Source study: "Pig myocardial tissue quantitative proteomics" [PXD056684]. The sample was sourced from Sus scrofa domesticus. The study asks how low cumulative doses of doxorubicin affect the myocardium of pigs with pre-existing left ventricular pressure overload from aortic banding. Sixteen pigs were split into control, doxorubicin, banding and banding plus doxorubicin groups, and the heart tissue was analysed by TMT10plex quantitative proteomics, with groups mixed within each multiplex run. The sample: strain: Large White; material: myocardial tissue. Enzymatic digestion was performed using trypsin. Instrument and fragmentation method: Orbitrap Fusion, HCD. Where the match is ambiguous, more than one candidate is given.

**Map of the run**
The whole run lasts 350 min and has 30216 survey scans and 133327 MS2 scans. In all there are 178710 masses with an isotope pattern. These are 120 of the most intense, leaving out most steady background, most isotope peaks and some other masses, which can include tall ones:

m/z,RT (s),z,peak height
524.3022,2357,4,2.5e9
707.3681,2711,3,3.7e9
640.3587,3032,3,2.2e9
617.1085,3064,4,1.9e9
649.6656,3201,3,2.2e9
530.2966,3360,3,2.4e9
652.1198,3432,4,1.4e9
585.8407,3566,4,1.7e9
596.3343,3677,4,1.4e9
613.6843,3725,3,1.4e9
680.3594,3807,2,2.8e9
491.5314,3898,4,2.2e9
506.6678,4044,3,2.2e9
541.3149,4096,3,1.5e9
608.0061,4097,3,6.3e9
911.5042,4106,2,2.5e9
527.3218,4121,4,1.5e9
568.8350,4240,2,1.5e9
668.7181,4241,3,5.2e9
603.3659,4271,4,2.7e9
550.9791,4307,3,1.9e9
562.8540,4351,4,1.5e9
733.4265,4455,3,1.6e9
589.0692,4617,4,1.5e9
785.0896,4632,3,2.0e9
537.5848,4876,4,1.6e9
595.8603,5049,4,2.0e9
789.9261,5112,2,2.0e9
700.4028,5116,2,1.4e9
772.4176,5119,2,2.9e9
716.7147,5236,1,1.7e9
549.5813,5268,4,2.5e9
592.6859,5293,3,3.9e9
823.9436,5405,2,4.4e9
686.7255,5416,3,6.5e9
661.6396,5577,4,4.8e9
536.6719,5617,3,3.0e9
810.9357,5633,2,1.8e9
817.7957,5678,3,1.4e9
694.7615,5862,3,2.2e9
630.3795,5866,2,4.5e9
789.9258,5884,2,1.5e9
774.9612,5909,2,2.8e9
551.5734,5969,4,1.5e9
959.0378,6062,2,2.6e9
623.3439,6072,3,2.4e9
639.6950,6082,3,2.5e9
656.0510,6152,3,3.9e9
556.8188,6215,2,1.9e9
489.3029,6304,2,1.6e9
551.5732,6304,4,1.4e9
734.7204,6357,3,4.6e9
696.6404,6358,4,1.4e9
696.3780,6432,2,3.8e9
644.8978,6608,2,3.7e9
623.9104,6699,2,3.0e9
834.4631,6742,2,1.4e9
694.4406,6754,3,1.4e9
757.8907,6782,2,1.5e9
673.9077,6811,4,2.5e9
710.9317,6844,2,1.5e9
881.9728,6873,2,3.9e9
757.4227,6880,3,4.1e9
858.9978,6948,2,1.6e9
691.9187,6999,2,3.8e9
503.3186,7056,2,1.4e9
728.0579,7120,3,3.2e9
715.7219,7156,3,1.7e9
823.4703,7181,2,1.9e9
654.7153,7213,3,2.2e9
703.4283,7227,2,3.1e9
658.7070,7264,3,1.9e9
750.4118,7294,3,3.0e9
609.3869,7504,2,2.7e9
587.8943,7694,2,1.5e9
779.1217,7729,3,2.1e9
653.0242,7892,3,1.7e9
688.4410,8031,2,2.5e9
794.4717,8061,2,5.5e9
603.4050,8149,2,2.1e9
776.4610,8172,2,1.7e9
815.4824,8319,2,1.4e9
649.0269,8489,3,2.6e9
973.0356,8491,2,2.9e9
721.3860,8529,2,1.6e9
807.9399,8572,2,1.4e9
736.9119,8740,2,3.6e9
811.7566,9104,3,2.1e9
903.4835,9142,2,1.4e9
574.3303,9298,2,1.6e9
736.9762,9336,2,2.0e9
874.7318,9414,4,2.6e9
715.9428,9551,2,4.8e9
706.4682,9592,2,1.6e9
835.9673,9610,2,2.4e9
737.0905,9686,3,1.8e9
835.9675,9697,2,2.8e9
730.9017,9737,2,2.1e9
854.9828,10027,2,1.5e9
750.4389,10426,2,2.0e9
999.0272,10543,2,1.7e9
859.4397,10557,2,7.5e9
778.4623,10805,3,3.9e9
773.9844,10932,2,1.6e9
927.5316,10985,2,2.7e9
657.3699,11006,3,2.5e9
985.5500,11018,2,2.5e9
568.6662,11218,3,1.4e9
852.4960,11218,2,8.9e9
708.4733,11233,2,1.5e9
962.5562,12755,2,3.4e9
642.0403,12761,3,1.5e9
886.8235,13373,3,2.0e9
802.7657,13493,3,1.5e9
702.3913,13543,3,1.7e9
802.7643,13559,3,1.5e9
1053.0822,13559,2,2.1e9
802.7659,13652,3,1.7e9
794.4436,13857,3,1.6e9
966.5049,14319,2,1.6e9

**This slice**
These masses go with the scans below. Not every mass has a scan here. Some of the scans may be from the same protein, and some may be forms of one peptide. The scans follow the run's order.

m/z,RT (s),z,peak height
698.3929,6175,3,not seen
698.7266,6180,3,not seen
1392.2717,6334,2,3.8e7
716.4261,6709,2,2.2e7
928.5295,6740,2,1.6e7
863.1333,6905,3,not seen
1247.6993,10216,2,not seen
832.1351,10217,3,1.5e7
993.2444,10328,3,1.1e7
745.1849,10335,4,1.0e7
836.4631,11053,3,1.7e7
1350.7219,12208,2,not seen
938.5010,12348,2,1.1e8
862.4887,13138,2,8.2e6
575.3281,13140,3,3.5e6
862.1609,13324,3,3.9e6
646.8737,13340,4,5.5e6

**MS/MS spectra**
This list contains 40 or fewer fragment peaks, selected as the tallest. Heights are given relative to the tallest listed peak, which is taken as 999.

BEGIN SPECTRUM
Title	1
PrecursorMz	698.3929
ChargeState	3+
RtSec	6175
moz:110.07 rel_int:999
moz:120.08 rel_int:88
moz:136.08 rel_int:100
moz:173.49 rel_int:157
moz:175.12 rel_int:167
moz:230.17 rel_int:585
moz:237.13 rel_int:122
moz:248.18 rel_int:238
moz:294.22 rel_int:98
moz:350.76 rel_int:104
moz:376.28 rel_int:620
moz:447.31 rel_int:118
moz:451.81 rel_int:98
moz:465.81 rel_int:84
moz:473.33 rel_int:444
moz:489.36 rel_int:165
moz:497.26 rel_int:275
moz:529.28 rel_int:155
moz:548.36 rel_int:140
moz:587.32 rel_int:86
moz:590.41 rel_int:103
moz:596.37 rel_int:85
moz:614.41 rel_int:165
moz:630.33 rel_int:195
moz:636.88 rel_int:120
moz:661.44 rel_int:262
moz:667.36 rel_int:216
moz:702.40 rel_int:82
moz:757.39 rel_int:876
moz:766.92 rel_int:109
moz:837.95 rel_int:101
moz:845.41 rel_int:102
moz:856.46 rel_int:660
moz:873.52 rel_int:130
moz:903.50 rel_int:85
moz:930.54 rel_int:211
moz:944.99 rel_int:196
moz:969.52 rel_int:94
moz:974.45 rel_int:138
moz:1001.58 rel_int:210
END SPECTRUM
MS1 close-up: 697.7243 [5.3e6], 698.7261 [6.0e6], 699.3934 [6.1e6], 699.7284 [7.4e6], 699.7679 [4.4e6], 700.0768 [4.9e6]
Shortlist:
#1 (tmt)-SPDLDVHVAGPDATLK(tmt) - 0.99
Protein: AHNAK nucleoprotein (AHNAK, A0ABB5UP96)
Annotation:
- H immonium, 110.07
- b5, 757.39
- b6, 856.46
- y1, 376.28
- intact tag, 230.17
- b7 2+, 497.26
- y4, 661.44
- y7, 930.54
- y8, 1001.58
- y2, 489.36
- b3, 529.28
- y6, 873.52
- int VH, 237.13
- y3, 590.41

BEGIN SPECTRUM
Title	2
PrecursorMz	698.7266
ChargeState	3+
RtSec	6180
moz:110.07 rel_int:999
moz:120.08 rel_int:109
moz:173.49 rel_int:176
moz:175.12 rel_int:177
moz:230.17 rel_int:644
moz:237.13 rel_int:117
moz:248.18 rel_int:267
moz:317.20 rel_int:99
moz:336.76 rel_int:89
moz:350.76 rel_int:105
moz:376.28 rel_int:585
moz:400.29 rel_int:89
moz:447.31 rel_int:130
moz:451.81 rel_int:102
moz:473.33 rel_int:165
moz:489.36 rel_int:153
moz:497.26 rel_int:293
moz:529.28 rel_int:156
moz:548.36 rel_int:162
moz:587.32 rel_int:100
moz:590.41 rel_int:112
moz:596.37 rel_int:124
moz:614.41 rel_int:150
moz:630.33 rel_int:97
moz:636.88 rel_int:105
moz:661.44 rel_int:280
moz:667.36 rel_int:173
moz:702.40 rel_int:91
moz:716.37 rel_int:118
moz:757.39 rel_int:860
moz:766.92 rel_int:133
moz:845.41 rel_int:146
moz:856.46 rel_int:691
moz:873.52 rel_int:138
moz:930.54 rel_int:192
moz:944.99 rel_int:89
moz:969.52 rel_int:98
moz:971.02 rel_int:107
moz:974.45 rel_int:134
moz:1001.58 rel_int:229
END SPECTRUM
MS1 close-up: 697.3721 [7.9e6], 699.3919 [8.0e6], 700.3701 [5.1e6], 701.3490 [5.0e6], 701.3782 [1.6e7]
Shortlist:
#1 (tmt)-SPDLDVHVAGPDATLK(tmt) with an M+1 precursor - 0.99
Protein: AHNAK nucleoprotein (AHNAK, A0ABB5UP96)
Annotation:
- H immonium, 110.07
- b5, 757.39
- b6, 856.46
- intact tag, 230.17
- y1, 376.28
- b7 2+, 497.26
- y4, 661.44
- y8, 1001.58
- y7, 930.54
- b3, 529.28
- y2, 489.36
- y6, 873.52
- int VH, 237.13
- y3, 590.41
- b1, 317.20

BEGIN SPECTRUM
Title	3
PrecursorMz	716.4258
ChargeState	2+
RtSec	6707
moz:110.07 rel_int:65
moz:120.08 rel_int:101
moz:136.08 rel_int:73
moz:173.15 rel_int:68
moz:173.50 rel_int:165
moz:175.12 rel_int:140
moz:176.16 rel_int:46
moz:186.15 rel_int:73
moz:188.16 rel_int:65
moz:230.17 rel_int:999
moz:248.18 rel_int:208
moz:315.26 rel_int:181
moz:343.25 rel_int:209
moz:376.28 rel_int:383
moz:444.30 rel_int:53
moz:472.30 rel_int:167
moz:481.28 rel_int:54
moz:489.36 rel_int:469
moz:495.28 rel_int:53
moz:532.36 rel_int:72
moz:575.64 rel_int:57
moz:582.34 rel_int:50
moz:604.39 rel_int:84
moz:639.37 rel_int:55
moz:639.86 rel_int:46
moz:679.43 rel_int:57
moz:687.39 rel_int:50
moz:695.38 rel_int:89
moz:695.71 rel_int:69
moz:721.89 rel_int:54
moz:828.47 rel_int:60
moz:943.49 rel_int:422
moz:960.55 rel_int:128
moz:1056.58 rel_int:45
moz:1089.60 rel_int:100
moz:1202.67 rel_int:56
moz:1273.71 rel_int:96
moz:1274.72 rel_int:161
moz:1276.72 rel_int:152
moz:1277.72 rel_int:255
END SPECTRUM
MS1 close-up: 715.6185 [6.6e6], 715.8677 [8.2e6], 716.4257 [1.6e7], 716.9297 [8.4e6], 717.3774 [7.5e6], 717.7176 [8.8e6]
Shortlist:
#1 (tmt)-LEGGELDLK(tmt) - 0.99
Protein: AHNAK nucleoprotein (AHNAK, A0ABB5UP96)
Annotation:
- intact tag, 230.17
- y2, 489.36
- b7, 943.49
- y1, 376.28
- b1, 343.25
- a1, 315.26
- b2, 472.30
- y7, 960.55
- y8, 1089.60
- y3, 604.39
- b6, 828.47
- a2, 444.30
- b8, 1056.58

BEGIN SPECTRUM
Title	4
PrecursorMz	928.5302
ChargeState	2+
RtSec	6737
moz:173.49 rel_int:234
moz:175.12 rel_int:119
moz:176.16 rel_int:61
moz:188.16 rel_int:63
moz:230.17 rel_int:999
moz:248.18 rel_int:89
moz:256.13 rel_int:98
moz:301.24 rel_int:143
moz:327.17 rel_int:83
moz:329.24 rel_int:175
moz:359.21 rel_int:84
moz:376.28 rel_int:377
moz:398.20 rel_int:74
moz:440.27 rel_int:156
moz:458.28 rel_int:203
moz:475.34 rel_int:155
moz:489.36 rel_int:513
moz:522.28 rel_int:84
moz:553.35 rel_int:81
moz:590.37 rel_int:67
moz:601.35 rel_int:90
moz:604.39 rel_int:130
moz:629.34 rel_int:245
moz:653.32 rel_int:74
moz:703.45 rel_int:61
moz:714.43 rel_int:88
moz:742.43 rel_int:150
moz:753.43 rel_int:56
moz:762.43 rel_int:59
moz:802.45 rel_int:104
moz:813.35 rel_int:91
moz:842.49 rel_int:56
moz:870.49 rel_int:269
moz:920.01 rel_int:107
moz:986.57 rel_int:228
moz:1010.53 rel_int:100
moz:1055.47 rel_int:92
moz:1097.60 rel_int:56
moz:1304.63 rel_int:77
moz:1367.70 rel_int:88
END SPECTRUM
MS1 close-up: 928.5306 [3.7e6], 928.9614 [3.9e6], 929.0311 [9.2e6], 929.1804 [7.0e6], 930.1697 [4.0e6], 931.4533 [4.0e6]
Shortlist:
#1 (tmt)-VEGNLQGPEVDLK(tmt) - 0.99
Protein: AHNAK nucleoprotein (AHNAK, A0ABB5UP96)
Annotation:
- intact tag, 230.17
- y2, 489.36
- y1, 376.28
- b6, 870.49
- b4, 629.34
- y7, 986.57
- b2, 458.28
- b1, 329.24
- b2-H2O, 440.27
- b5, 742.43
- a1, 301.24
- y3, 604.39
- precursor-NH3 2+, 920.01
- a4, 601.35
- a5, 714.43
- b11, 1367.70
- y4, 703.45
- a6, 842.49
- y8-NH3, 1097.60

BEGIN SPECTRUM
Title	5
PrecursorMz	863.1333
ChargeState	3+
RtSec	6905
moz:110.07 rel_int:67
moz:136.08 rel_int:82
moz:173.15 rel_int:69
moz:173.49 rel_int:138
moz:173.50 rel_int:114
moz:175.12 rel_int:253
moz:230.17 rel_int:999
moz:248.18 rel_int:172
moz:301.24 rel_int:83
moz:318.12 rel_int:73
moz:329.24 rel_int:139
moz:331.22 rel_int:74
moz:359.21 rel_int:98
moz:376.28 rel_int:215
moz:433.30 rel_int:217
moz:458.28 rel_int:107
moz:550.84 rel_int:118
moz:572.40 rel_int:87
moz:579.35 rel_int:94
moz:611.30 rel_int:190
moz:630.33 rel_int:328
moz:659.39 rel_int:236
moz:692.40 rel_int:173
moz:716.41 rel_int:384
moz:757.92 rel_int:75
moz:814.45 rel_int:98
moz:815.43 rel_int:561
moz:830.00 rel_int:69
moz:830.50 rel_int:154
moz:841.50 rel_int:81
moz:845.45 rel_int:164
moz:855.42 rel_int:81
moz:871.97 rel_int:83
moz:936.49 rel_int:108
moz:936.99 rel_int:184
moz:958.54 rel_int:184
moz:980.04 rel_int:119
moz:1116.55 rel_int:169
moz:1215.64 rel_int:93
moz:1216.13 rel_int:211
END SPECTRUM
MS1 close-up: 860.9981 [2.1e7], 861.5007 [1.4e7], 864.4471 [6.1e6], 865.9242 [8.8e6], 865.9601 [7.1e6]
Shortlist:
#1 (tmt)-VEGDLK(tmt)GPEMDIEGPEGK(tmt) - 0.99
Protein: AHNAK nucleoprotein (AHNAK, A0ABB5UP96)
Annotation:
- intact tag, 230.17
- b11 2+, 815.43
- y5, 716.41
- b4, 630.33
- y4, 659.39
- y2, 433.30
- y1, 376.28
- b13 2+ isotope, 936.99
- y7, 958.54
- b9 2+, 692.40
- y6, 845.45
- b1, 329.24
- b6 2+, 550.84
- b13 2+, 936.49
- b2, 458.28
- b7 2+, 579.35
- a1, 301.24
- b12 2+, 871.97
- b10 2+, 757.92

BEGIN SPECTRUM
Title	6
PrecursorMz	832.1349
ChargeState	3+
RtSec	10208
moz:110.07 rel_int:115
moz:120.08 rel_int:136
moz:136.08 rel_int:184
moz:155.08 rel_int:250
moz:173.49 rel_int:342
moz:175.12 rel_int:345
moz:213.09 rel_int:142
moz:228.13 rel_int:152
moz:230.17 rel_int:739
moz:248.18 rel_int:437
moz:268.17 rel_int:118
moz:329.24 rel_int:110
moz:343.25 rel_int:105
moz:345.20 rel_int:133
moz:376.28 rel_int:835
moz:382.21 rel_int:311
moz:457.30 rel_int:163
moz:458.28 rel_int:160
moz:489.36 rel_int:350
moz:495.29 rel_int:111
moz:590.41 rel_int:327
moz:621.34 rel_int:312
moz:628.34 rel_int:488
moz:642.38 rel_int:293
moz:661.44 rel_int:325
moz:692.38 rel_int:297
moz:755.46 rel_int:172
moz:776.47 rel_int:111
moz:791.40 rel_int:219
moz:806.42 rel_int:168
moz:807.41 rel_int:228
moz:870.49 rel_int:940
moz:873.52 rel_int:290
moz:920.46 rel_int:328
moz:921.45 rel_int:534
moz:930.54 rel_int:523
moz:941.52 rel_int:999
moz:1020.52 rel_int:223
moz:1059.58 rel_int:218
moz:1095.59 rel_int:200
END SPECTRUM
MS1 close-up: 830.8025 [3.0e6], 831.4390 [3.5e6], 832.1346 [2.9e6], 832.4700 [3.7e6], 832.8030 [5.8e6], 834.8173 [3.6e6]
Shortlist:
#1 (tmt)-VQANLDAPGINLEGPDATIK(tmt) - 0.99
Protein: AHNAK nucleoprotein (AHNAK, A0ABB5UP96)
Annotation:
- b7, 941.52
- b6, 870.49
- y1, 376.28
- intact tag, 230.17
- y7, 930.54
- y2, 489.36
- y3, 590.41
- y4, 661.44
- int PGIN, 382.21
- b4, 642.38
- y6, 873.52
- int PG, 155.08
- y8, 1059.58
- b9, 1095.59
- b5, 755.46
- b2, 457.30
- int NL, 228.13
- int PD, 213.09
- int PGI, 268.17
- y5, 776.47
- int PGINL, 495.29
- b1, 329.24

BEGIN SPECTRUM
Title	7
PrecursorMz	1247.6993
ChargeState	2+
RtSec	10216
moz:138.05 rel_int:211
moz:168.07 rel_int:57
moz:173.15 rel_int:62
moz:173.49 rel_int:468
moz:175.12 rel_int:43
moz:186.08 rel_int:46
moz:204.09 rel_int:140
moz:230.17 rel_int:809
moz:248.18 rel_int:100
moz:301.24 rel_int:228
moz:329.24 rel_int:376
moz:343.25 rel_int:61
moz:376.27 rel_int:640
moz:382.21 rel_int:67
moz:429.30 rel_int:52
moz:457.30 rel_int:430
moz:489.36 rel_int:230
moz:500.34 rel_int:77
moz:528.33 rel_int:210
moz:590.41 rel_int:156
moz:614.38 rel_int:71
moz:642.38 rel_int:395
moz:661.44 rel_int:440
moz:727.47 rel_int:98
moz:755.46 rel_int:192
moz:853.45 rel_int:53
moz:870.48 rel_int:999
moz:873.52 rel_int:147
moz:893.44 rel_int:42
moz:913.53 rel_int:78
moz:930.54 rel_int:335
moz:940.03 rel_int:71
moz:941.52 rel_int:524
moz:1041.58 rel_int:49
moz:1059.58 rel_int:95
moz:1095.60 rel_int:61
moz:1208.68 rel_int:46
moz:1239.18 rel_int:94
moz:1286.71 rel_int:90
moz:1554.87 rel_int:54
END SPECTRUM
The same neutral mass as scan 6, in a different charge state and at about the same time. Recurring here: scan 6's b9, y1, y2, y3, y4, y6, y7 and y8.
Shortlist:
#1 (tmt)-VQANLDAPGINLEGPDATIK(tmt) - 0.99
Protein: AHNAK nucleoprotein (AHNAK, A0ABB5UP96)
Annotation:
- b6, 870.48
- intact tag, 230.17
- y1, 376.27
- b7, 941.52
- y4, 661.44
- b2, 457.30
- b4, 642.38
- b1, 329.24
- y7, 930.54
- y2, 489.36
- a1, 301.24
- b3, 528.33
- b5, 755.46
- y3, 590.41
- y6, 873.52
- a5, 727.47
- y8, 1059.58
- precursor-NH3 2+, 1239.18
- y10, 1286.71
- a7, 913.53
- a3, 500.34
- a4, 614.38
- int PGIN, 382.21
- b9, 1095.60
- b6-NH3, 853.45
- a2, 429.30
- y8-H2O, 1041.58
- b10, 1208.68

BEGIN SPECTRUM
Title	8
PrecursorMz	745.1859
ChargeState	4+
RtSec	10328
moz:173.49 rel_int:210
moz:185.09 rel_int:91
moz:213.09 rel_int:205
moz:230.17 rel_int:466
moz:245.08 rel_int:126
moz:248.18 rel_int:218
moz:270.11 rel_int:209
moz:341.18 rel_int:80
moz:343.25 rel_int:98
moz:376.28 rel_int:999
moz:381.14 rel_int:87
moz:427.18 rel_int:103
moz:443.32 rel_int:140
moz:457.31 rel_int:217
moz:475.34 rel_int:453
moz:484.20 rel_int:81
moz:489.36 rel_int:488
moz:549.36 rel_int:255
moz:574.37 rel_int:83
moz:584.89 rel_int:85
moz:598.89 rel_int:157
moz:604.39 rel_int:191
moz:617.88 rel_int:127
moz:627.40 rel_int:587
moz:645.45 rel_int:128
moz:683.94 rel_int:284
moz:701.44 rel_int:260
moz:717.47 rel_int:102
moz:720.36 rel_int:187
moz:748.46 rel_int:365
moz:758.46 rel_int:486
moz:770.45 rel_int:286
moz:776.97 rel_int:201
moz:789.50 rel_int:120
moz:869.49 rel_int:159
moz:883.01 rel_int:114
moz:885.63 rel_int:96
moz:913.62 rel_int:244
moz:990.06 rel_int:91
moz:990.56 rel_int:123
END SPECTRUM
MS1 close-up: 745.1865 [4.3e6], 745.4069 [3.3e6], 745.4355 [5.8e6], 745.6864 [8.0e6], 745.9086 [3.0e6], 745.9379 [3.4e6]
Shortlist:
#1 (tmt)-IK(tmt)GGVPSVGLEGPDVDLQGPDLK(tmt) - 0.99
Protein: AHNAK nucleoprotein (AHNAK, A0ABB5UP96)
Annotation:
- y1, 376.28
- b9 2+, 627.40
- y2, 489.36
- y5, 758.46
- intact tag, 230.17
- b11 2+, 748.46
- b10 2+, 683.94
- y4, 701.44
- b7 2+, 549.36
- b5, 913.62
- b5 2+, 457.31
- int GPD, 270.11
- int PD, 213.09
- b12 2+, 776.97
- y3, 604.39
- y6-NH3, 869.49
- b8 2+, 598.89
- b16 2+ isotope, 990.56
- b14 2+, 883.01
- int PDVD, 427.18
- b1, 343.25
- a5, 885.63
- b16 2+, 990.06
- int PS, 185.09
- int GVPS, 341.18

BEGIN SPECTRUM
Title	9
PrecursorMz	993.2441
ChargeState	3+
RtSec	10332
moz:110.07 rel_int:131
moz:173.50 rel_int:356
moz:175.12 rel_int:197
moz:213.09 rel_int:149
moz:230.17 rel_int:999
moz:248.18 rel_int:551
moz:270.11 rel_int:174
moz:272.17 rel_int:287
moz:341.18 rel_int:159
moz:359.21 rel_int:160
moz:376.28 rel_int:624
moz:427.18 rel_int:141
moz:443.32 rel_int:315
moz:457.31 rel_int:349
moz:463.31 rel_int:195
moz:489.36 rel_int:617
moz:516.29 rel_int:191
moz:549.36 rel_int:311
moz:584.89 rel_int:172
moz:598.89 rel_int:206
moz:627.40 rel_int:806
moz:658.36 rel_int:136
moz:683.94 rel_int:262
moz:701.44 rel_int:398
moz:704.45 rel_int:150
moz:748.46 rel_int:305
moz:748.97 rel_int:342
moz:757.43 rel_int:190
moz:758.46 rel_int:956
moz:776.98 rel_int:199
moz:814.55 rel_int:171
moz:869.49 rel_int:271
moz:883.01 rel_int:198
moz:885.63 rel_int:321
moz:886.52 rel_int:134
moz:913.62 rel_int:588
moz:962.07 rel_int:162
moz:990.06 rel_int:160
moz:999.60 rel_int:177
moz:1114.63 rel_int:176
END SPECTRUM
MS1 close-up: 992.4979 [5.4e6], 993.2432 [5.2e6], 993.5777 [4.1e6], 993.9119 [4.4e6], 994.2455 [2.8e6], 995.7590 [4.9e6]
The same neutral mass as scan 8, in a different charge state and at about the same time. Recurring here: scan 8's b11 2+, b12 2+, b14 2+, b16 2+, y1, y2, y4 and y5.
Shortlist:
#1 (tmt)-IK(tmt)GGVPSVGLEGPDVDLQGPDLK(tmt) - 0.99
Protein: AHNAK nucleoprotein (AHNAK, A0ABB5UP96)
Annotation:
- intact tag, 230.17
- y5, 758.46
- b9 2+, 627.40
- y1, 376.28
- y2, 489.36
- b5, 913.62
- y4, 701.44
- b5 2+, 457.31
- b11 2+ isotope, 748.97
- a5, 885.63
- b7 2+, 549.36
- b11 2+, 748.46
- y6-NH3, 869.49
- b10 2+, 683.94
- b8 2+, 598.89
- b12 2+, 776.98
- b14 2+, 883.01
- y7, 999.60
- y8, 1114.63
- int GPD, 270.11
- b4, 814.55
- b16 2+, 990.06
- int GVPS, 341.18
- int PD, 213.09
- int PDVD, 427.18
- y6, 886.52

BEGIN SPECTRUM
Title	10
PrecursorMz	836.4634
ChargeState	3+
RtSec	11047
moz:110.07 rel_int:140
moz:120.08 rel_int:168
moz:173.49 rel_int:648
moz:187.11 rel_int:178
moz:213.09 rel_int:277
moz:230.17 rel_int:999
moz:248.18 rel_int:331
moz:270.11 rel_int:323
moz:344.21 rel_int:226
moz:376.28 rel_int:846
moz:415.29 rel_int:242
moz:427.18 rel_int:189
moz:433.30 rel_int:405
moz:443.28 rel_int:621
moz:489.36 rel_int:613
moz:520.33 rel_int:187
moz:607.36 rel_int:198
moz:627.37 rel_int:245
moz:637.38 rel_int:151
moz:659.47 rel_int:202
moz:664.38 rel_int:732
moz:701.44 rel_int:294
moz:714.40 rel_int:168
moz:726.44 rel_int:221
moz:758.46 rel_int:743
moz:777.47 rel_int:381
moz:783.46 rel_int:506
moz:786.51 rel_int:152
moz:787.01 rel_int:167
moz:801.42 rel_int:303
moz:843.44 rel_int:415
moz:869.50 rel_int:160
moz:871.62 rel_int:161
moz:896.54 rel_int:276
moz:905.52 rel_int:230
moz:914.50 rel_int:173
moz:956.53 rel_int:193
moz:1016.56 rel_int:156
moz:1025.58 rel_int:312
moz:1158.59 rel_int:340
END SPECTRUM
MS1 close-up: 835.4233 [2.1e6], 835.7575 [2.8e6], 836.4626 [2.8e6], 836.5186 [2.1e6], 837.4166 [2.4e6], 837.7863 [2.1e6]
Against scan 9, this peptide measures about 470.34 Da lighter. The peaks in common include scan 9's y1, y2, y4 and y5. Shifted by that mass: that scan's b4 to 344.21 (b2 here), b5 to 443.28 (b3 here).
Shortlist:
#1 (tmt)-GGVPSVGLEGPDVDLQGPDLK(tmt) - 0.99
Protein: AHNAK nucleoprotein (AHNAK, A0ABB5UP96)
Annotation:
- intact tag, 230.17
- y1, 376.28
- y5, 758.46
- b3, 443.28
- y2, 489.36
- b7, 783.46
- int GPD, 270.11
- b9, 1025.58
- y4, 701.44
- int PD, 213.09
- b8, 896.54
- b5, 627.37
- a3, 415.29
- b2, 344.21
- b6, 726.44
- int PDVD, 427.18
- int SV, 187.11
- y6-NH3, 869.50

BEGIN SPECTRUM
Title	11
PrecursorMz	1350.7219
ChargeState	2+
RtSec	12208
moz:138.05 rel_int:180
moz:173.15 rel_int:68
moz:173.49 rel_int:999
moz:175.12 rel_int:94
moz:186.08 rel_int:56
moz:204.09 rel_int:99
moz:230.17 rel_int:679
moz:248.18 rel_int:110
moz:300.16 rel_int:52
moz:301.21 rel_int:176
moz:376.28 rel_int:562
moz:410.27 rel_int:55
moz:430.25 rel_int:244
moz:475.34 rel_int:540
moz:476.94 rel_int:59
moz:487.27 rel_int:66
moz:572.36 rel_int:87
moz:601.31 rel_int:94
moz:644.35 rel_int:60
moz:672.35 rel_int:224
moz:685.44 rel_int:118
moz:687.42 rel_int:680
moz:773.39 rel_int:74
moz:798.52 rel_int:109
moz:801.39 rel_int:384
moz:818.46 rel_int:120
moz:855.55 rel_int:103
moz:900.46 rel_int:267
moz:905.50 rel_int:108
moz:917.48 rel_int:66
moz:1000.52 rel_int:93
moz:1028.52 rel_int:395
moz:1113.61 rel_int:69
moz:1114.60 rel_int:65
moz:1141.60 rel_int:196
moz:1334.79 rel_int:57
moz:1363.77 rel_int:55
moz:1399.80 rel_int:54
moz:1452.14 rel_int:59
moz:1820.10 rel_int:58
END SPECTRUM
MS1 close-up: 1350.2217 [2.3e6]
Shortlist:
#1 (tmt)-AEGGGAEVQLPSLEGGLSMPDVK(tmt) with an M+1 precursor - 0.99
Protein: AHNAK nucleoprotein (AHNAK, A0ABB5UP96)
Annotation:
- y4, 687.42
- intact tag, 230.17
- y1, 376.28
- y2, 475.34
- b9, 1028.52
- b7, 801.39
- b8, 900.46
- b2, 430.25
- b6, 672.35
- b10, 1141.60
- b1, 301.21
- y5, 818.46
- y6, 905.50
- b5, 601.31
- a9, 1000.52
- y3-H2O, 572.36
- a7, 773.39
- a10, 1113.61
- b3, 487.27
- a6, 644.35
- int AEV, 300.16

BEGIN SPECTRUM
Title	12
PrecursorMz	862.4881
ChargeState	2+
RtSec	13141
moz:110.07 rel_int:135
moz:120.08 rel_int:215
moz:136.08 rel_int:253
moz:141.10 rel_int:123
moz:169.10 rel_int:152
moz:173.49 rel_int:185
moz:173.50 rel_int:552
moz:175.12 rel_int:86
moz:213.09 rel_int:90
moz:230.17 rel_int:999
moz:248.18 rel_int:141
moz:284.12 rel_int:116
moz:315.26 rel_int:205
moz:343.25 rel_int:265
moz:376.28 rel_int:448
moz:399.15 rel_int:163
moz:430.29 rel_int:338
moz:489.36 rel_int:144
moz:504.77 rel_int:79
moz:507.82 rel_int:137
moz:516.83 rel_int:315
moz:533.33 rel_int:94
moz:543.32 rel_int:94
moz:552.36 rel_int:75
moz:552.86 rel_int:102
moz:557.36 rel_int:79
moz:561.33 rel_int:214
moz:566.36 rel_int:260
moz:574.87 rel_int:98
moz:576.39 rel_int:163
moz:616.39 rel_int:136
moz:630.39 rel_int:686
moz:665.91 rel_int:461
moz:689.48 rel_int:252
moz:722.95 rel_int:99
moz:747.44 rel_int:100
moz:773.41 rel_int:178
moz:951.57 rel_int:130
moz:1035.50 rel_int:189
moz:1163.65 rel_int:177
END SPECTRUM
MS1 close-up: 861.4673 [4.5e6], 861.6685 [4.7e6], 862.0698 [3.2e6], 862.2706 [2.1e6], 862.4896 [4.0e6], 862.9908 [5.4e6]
Shortlist:
#1 (tmt)-ISMPDFDLSLK(tmt) - 0.99
Protein: AHNAK nucleoprotein (AHNAK, A0ABB5UP96)
Annotation:
- intact tag, 230.17
- y1, 376.28
- b2, 430.29
- b1, 343.25
- y4, 689.48
- F immonium, 120.08
- b3, 561.33
- a1, 315.26
- b7, 1035.50
- b5, 773.41
- y8, 1163.65
- y3, 576.39
- y2, 489.36
- y6, 951.57
- a3, 533.33
- b3-H2O, 543.32

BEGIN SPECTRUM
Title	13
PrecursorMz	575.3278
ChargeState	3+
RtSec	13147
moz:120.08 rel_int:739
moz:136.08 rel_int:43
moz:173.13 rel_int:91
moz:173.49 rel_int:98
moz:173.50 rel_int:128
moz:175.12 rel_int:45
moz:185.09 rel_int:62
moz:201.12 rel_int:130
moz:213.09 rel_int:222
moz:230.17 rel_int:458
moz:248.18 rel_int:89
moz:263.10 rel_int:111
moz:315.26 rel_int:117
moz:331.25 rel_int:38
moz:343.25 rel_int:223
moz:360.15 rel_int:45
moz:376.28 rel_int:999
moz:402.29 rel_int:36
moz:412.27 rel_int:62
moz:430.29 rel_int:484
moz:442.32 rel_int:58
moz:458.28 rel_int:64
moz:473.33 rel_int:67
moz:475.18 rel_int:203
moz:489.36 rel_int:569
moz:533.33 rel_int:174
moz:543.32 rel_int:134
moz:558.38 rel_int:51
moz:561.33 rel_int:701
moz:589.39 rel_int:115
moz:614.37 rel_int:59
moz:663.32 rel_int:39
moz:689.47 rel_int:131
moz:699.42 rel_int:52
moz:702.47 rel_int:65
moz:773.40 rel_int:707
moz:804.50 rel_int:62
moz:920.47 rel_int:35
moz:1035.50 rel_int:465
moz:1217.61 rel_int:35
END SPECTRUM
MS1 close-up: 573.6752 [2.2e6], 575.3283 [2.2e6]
The same neutral mass as scan 12, in a different charge state and at about the same time. The peaks in common include that scan's b1, b2, b3, b5, b7, y1, y2 and y4.
Shortlist:
#1 (tmt)-ISMPDFDLSLK(tmt) - 0.99
Protein: AHNAK nucleoprotein (AHNAK, A0ABB5UP96)
Annotation:
- y1, 376.28
- F immonium, 120.08
- b5, 773.40
- b3, 561.33
- y2, 489.36
- b2, 430.29
- b7, 1035.50
- intact tag, 230.17
- b1, 343.25
- int PD, 213.09
- int PDFD, 475.18
- a3, 533.33
- b3-H2O, 543.32
- y4, 689.47
- int LS, 201.12
- a1, 315.26
- int DF, 263.10
- int LS-CO, 173.13
- b2-H2O, 412.27
- int PD-CO, 185.09
- y5, 804.50
- y3-H2O, 558.38
- int PDF, 360.15
- a2, 402.29
- b9-H2O, 1217.61
- b6, 920.47

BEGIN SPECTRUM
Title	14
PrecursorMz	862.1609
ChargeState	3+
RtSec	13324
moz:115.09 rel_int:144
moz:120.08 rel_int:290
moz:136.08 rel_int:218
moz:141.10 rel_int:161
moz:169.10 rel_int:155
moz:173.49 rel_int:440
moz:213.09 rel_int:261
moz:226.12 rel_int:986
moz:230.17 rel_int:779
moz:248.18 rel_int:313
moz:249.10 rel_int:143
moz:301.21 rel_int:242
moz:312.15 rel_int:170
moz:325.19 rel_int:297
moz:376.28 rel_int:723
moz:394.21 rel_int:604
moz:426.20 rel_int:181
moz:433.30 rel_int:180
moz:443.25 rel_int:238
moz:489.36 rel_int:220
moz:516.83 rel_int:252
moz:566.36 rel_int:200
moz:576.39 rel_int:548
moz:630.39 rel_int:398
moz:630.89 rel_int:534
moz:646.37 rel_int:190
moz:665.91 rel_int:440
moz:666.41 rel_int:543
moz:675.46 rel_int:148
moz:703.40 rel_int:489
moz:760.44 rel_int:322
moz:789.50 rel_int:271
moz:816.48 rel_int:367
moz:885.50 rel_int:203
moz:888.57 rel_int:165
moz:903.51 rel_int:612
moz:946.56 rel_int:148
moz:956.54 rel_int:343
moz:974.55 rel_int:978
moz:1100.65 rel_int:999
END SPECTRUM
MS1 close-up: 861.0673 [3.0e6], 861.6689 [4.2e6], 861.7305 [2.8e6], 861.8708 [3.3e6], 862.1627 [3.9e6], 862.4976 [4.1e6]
Shortlist:
#1 (tmt)-APTFGISAPQVSVPDVNVSLK(tmt) - 0.99
Protein: AHNAK nucleoprotein (AHNAK, A0ABB5UP96)
Annotation:
- y8, 1100.65
- int PQ, 226.12
- b8, 974.55
- intact tag, 230.17
- y1, 376.28
- b7, 903.51
- y3, 576.39
- b5, 703.40
- b6, 816.48
- b8-H2O, 956.54
- int PQV, 325.19
- F immonium, 120.08
- y5, 789.50
- int PD, 213.09
- b1, 301.21
- y2, 489.36
- b7-H2O, 885.50
- b4, 646.37
- int PDVN, 426.20
- int VPD, 312.15
- y6, 888.57
- int AP-CO, 141.10
- int AP, 169.10
- y4, 675.46
- a8, 946.56

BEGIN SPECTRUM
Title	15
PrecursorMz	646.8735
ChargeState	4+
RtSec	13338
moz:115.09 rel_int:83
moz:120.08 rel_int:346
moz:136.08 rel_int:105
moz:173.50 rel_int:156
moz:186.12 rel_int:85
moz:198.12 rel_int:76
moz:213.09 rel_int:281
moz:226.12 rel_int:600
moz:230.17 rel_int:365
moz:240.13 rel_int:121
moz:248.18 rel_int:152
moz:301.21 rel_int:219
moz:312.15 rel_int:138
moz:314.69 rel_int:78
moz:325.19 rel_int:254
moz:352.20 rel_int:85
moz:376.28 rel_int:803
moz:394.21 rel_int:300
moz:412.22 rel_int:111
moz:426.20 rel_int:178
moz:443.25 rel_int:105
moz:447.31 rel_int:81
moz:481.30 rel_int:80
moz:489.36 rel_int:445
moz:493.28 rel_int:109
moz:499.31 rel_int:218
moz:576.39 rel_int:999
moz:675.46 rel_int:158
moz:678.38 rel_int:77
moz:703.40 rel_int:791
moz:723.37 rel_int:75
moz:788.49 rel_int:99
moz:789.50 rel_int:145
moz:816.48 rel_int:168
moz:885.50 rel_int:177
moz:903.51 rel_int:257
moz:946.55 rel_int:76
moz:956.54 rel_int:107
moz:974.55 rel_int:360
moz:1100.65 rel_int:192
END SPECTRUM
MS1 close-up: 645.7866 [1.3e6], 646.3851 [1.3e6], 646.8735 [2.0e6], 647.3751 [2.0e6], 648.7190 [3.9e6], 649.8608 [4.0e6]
Same neutral mass as scan 14, at another charge and at about the same time. The peaks in common include scan 14's b7, b8, y1, y2, y3, y4, y5 and y8.
Shortlist:
#1 (tmt)-APTFGISAPQVSVPDVNVSLK(tmt) - 0.99
Protein: AHNAK nucleoprotein (AHNAK, A0ABB5UP96)
Annotation:
- y3, 576.39
- y1, 376.28
- b5, 703.40
- int PQ, 226.12
- y2, 489.36
- intact tag, 230.17
- b8, 974.55
- F immonium, 120.08
- int PD, 213.09
- b7, 903.51
- int PQV, 325.19
- b1, 301.21
- b3, 499.31
- y8, 1100.65
- int PDVN, 426.20
- b7-H2O, 885.50
- b6, 816.48
- y4, 675.46
- y5, 789.50
- int VPD, 312.15
- int PQVS, 412.22
- b8-H2O, 956.54
- a6, 788.49
- b3-H2O, 481.30
- int PQ-CO, 198.12
- a8, 946.55

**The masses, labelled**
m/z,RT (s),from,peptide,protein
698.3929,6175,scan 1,(tmt)-SPDLDVHVAGPDATLK(tmt),AHNAK
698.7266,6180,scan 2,(tmt)-SPDLDVHVAGPDATLK(tmt) with an M+1 precursor,AHNAK
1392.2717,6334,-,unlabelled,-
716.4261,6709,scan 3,(tmt)-LEGGELDLK(tmt),AHNAK
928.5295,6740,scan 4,(tmt)-VEGNLQGPEVDLK(tmt),AHNAK
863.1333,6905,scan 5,(tmt)-VEGDLK(tmt)GPEMDIEGPEGK(tmt),AHNAK
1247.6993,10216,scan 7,(tmt)-VQANLDAPGINLEGPDATIK(tmt),AHNAK
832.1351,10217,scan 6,(tmt)-VQANLDAPGINLEGPDATIK(tmt),AHNAK
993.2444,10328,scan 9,(tmt)-IK(tmt)GGVPSVGLEGPDVDLQGPDLK(tmt),AHNAK
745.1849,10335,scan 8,(tmt)-IK(tmt)GGVPSVGLEGPDVDLQGPDLK(tmt),AHNAK
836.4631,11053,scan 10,(tmt)-GGVPSVGLEGPDVDLQGPDLK(tmt),AHNAK
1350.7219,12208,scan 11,(tmt)-AEGGGAEVQLPSLEGGLSMPDVK(tmt) with an M+1 precursor,AHNAK
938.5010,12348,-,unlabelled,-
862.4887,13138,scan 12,(tmt)-ISMPDFDLSLK(tmt),AHNAK
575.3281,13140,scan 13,(tmt)-ISMPDFDLSLK(tmt),AHNAK
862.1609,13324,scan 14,(tmt)-APTFGISAPQVSVPDVNVSLK(tmt),AHNAK
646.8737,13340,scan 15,(tmt)-APTFGISAPQVSVPDVNVSLK(tmt),AHNAK

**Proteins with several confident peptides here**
- Scans 1, 2, 3, 4, 5, 6, 7, 8, 9, 10, 11, 12, 13, 14 and 15: 10 peptides of AHNAK nucleoprotein (AHNAK, A0ABB5UP96). These scans cover residues 4392-4404, 4441-4451, 4466-4483, 5175-5183, 5297-5312, 5404-5444, 5448-5470 and 5488-5510 of its 6127 residues.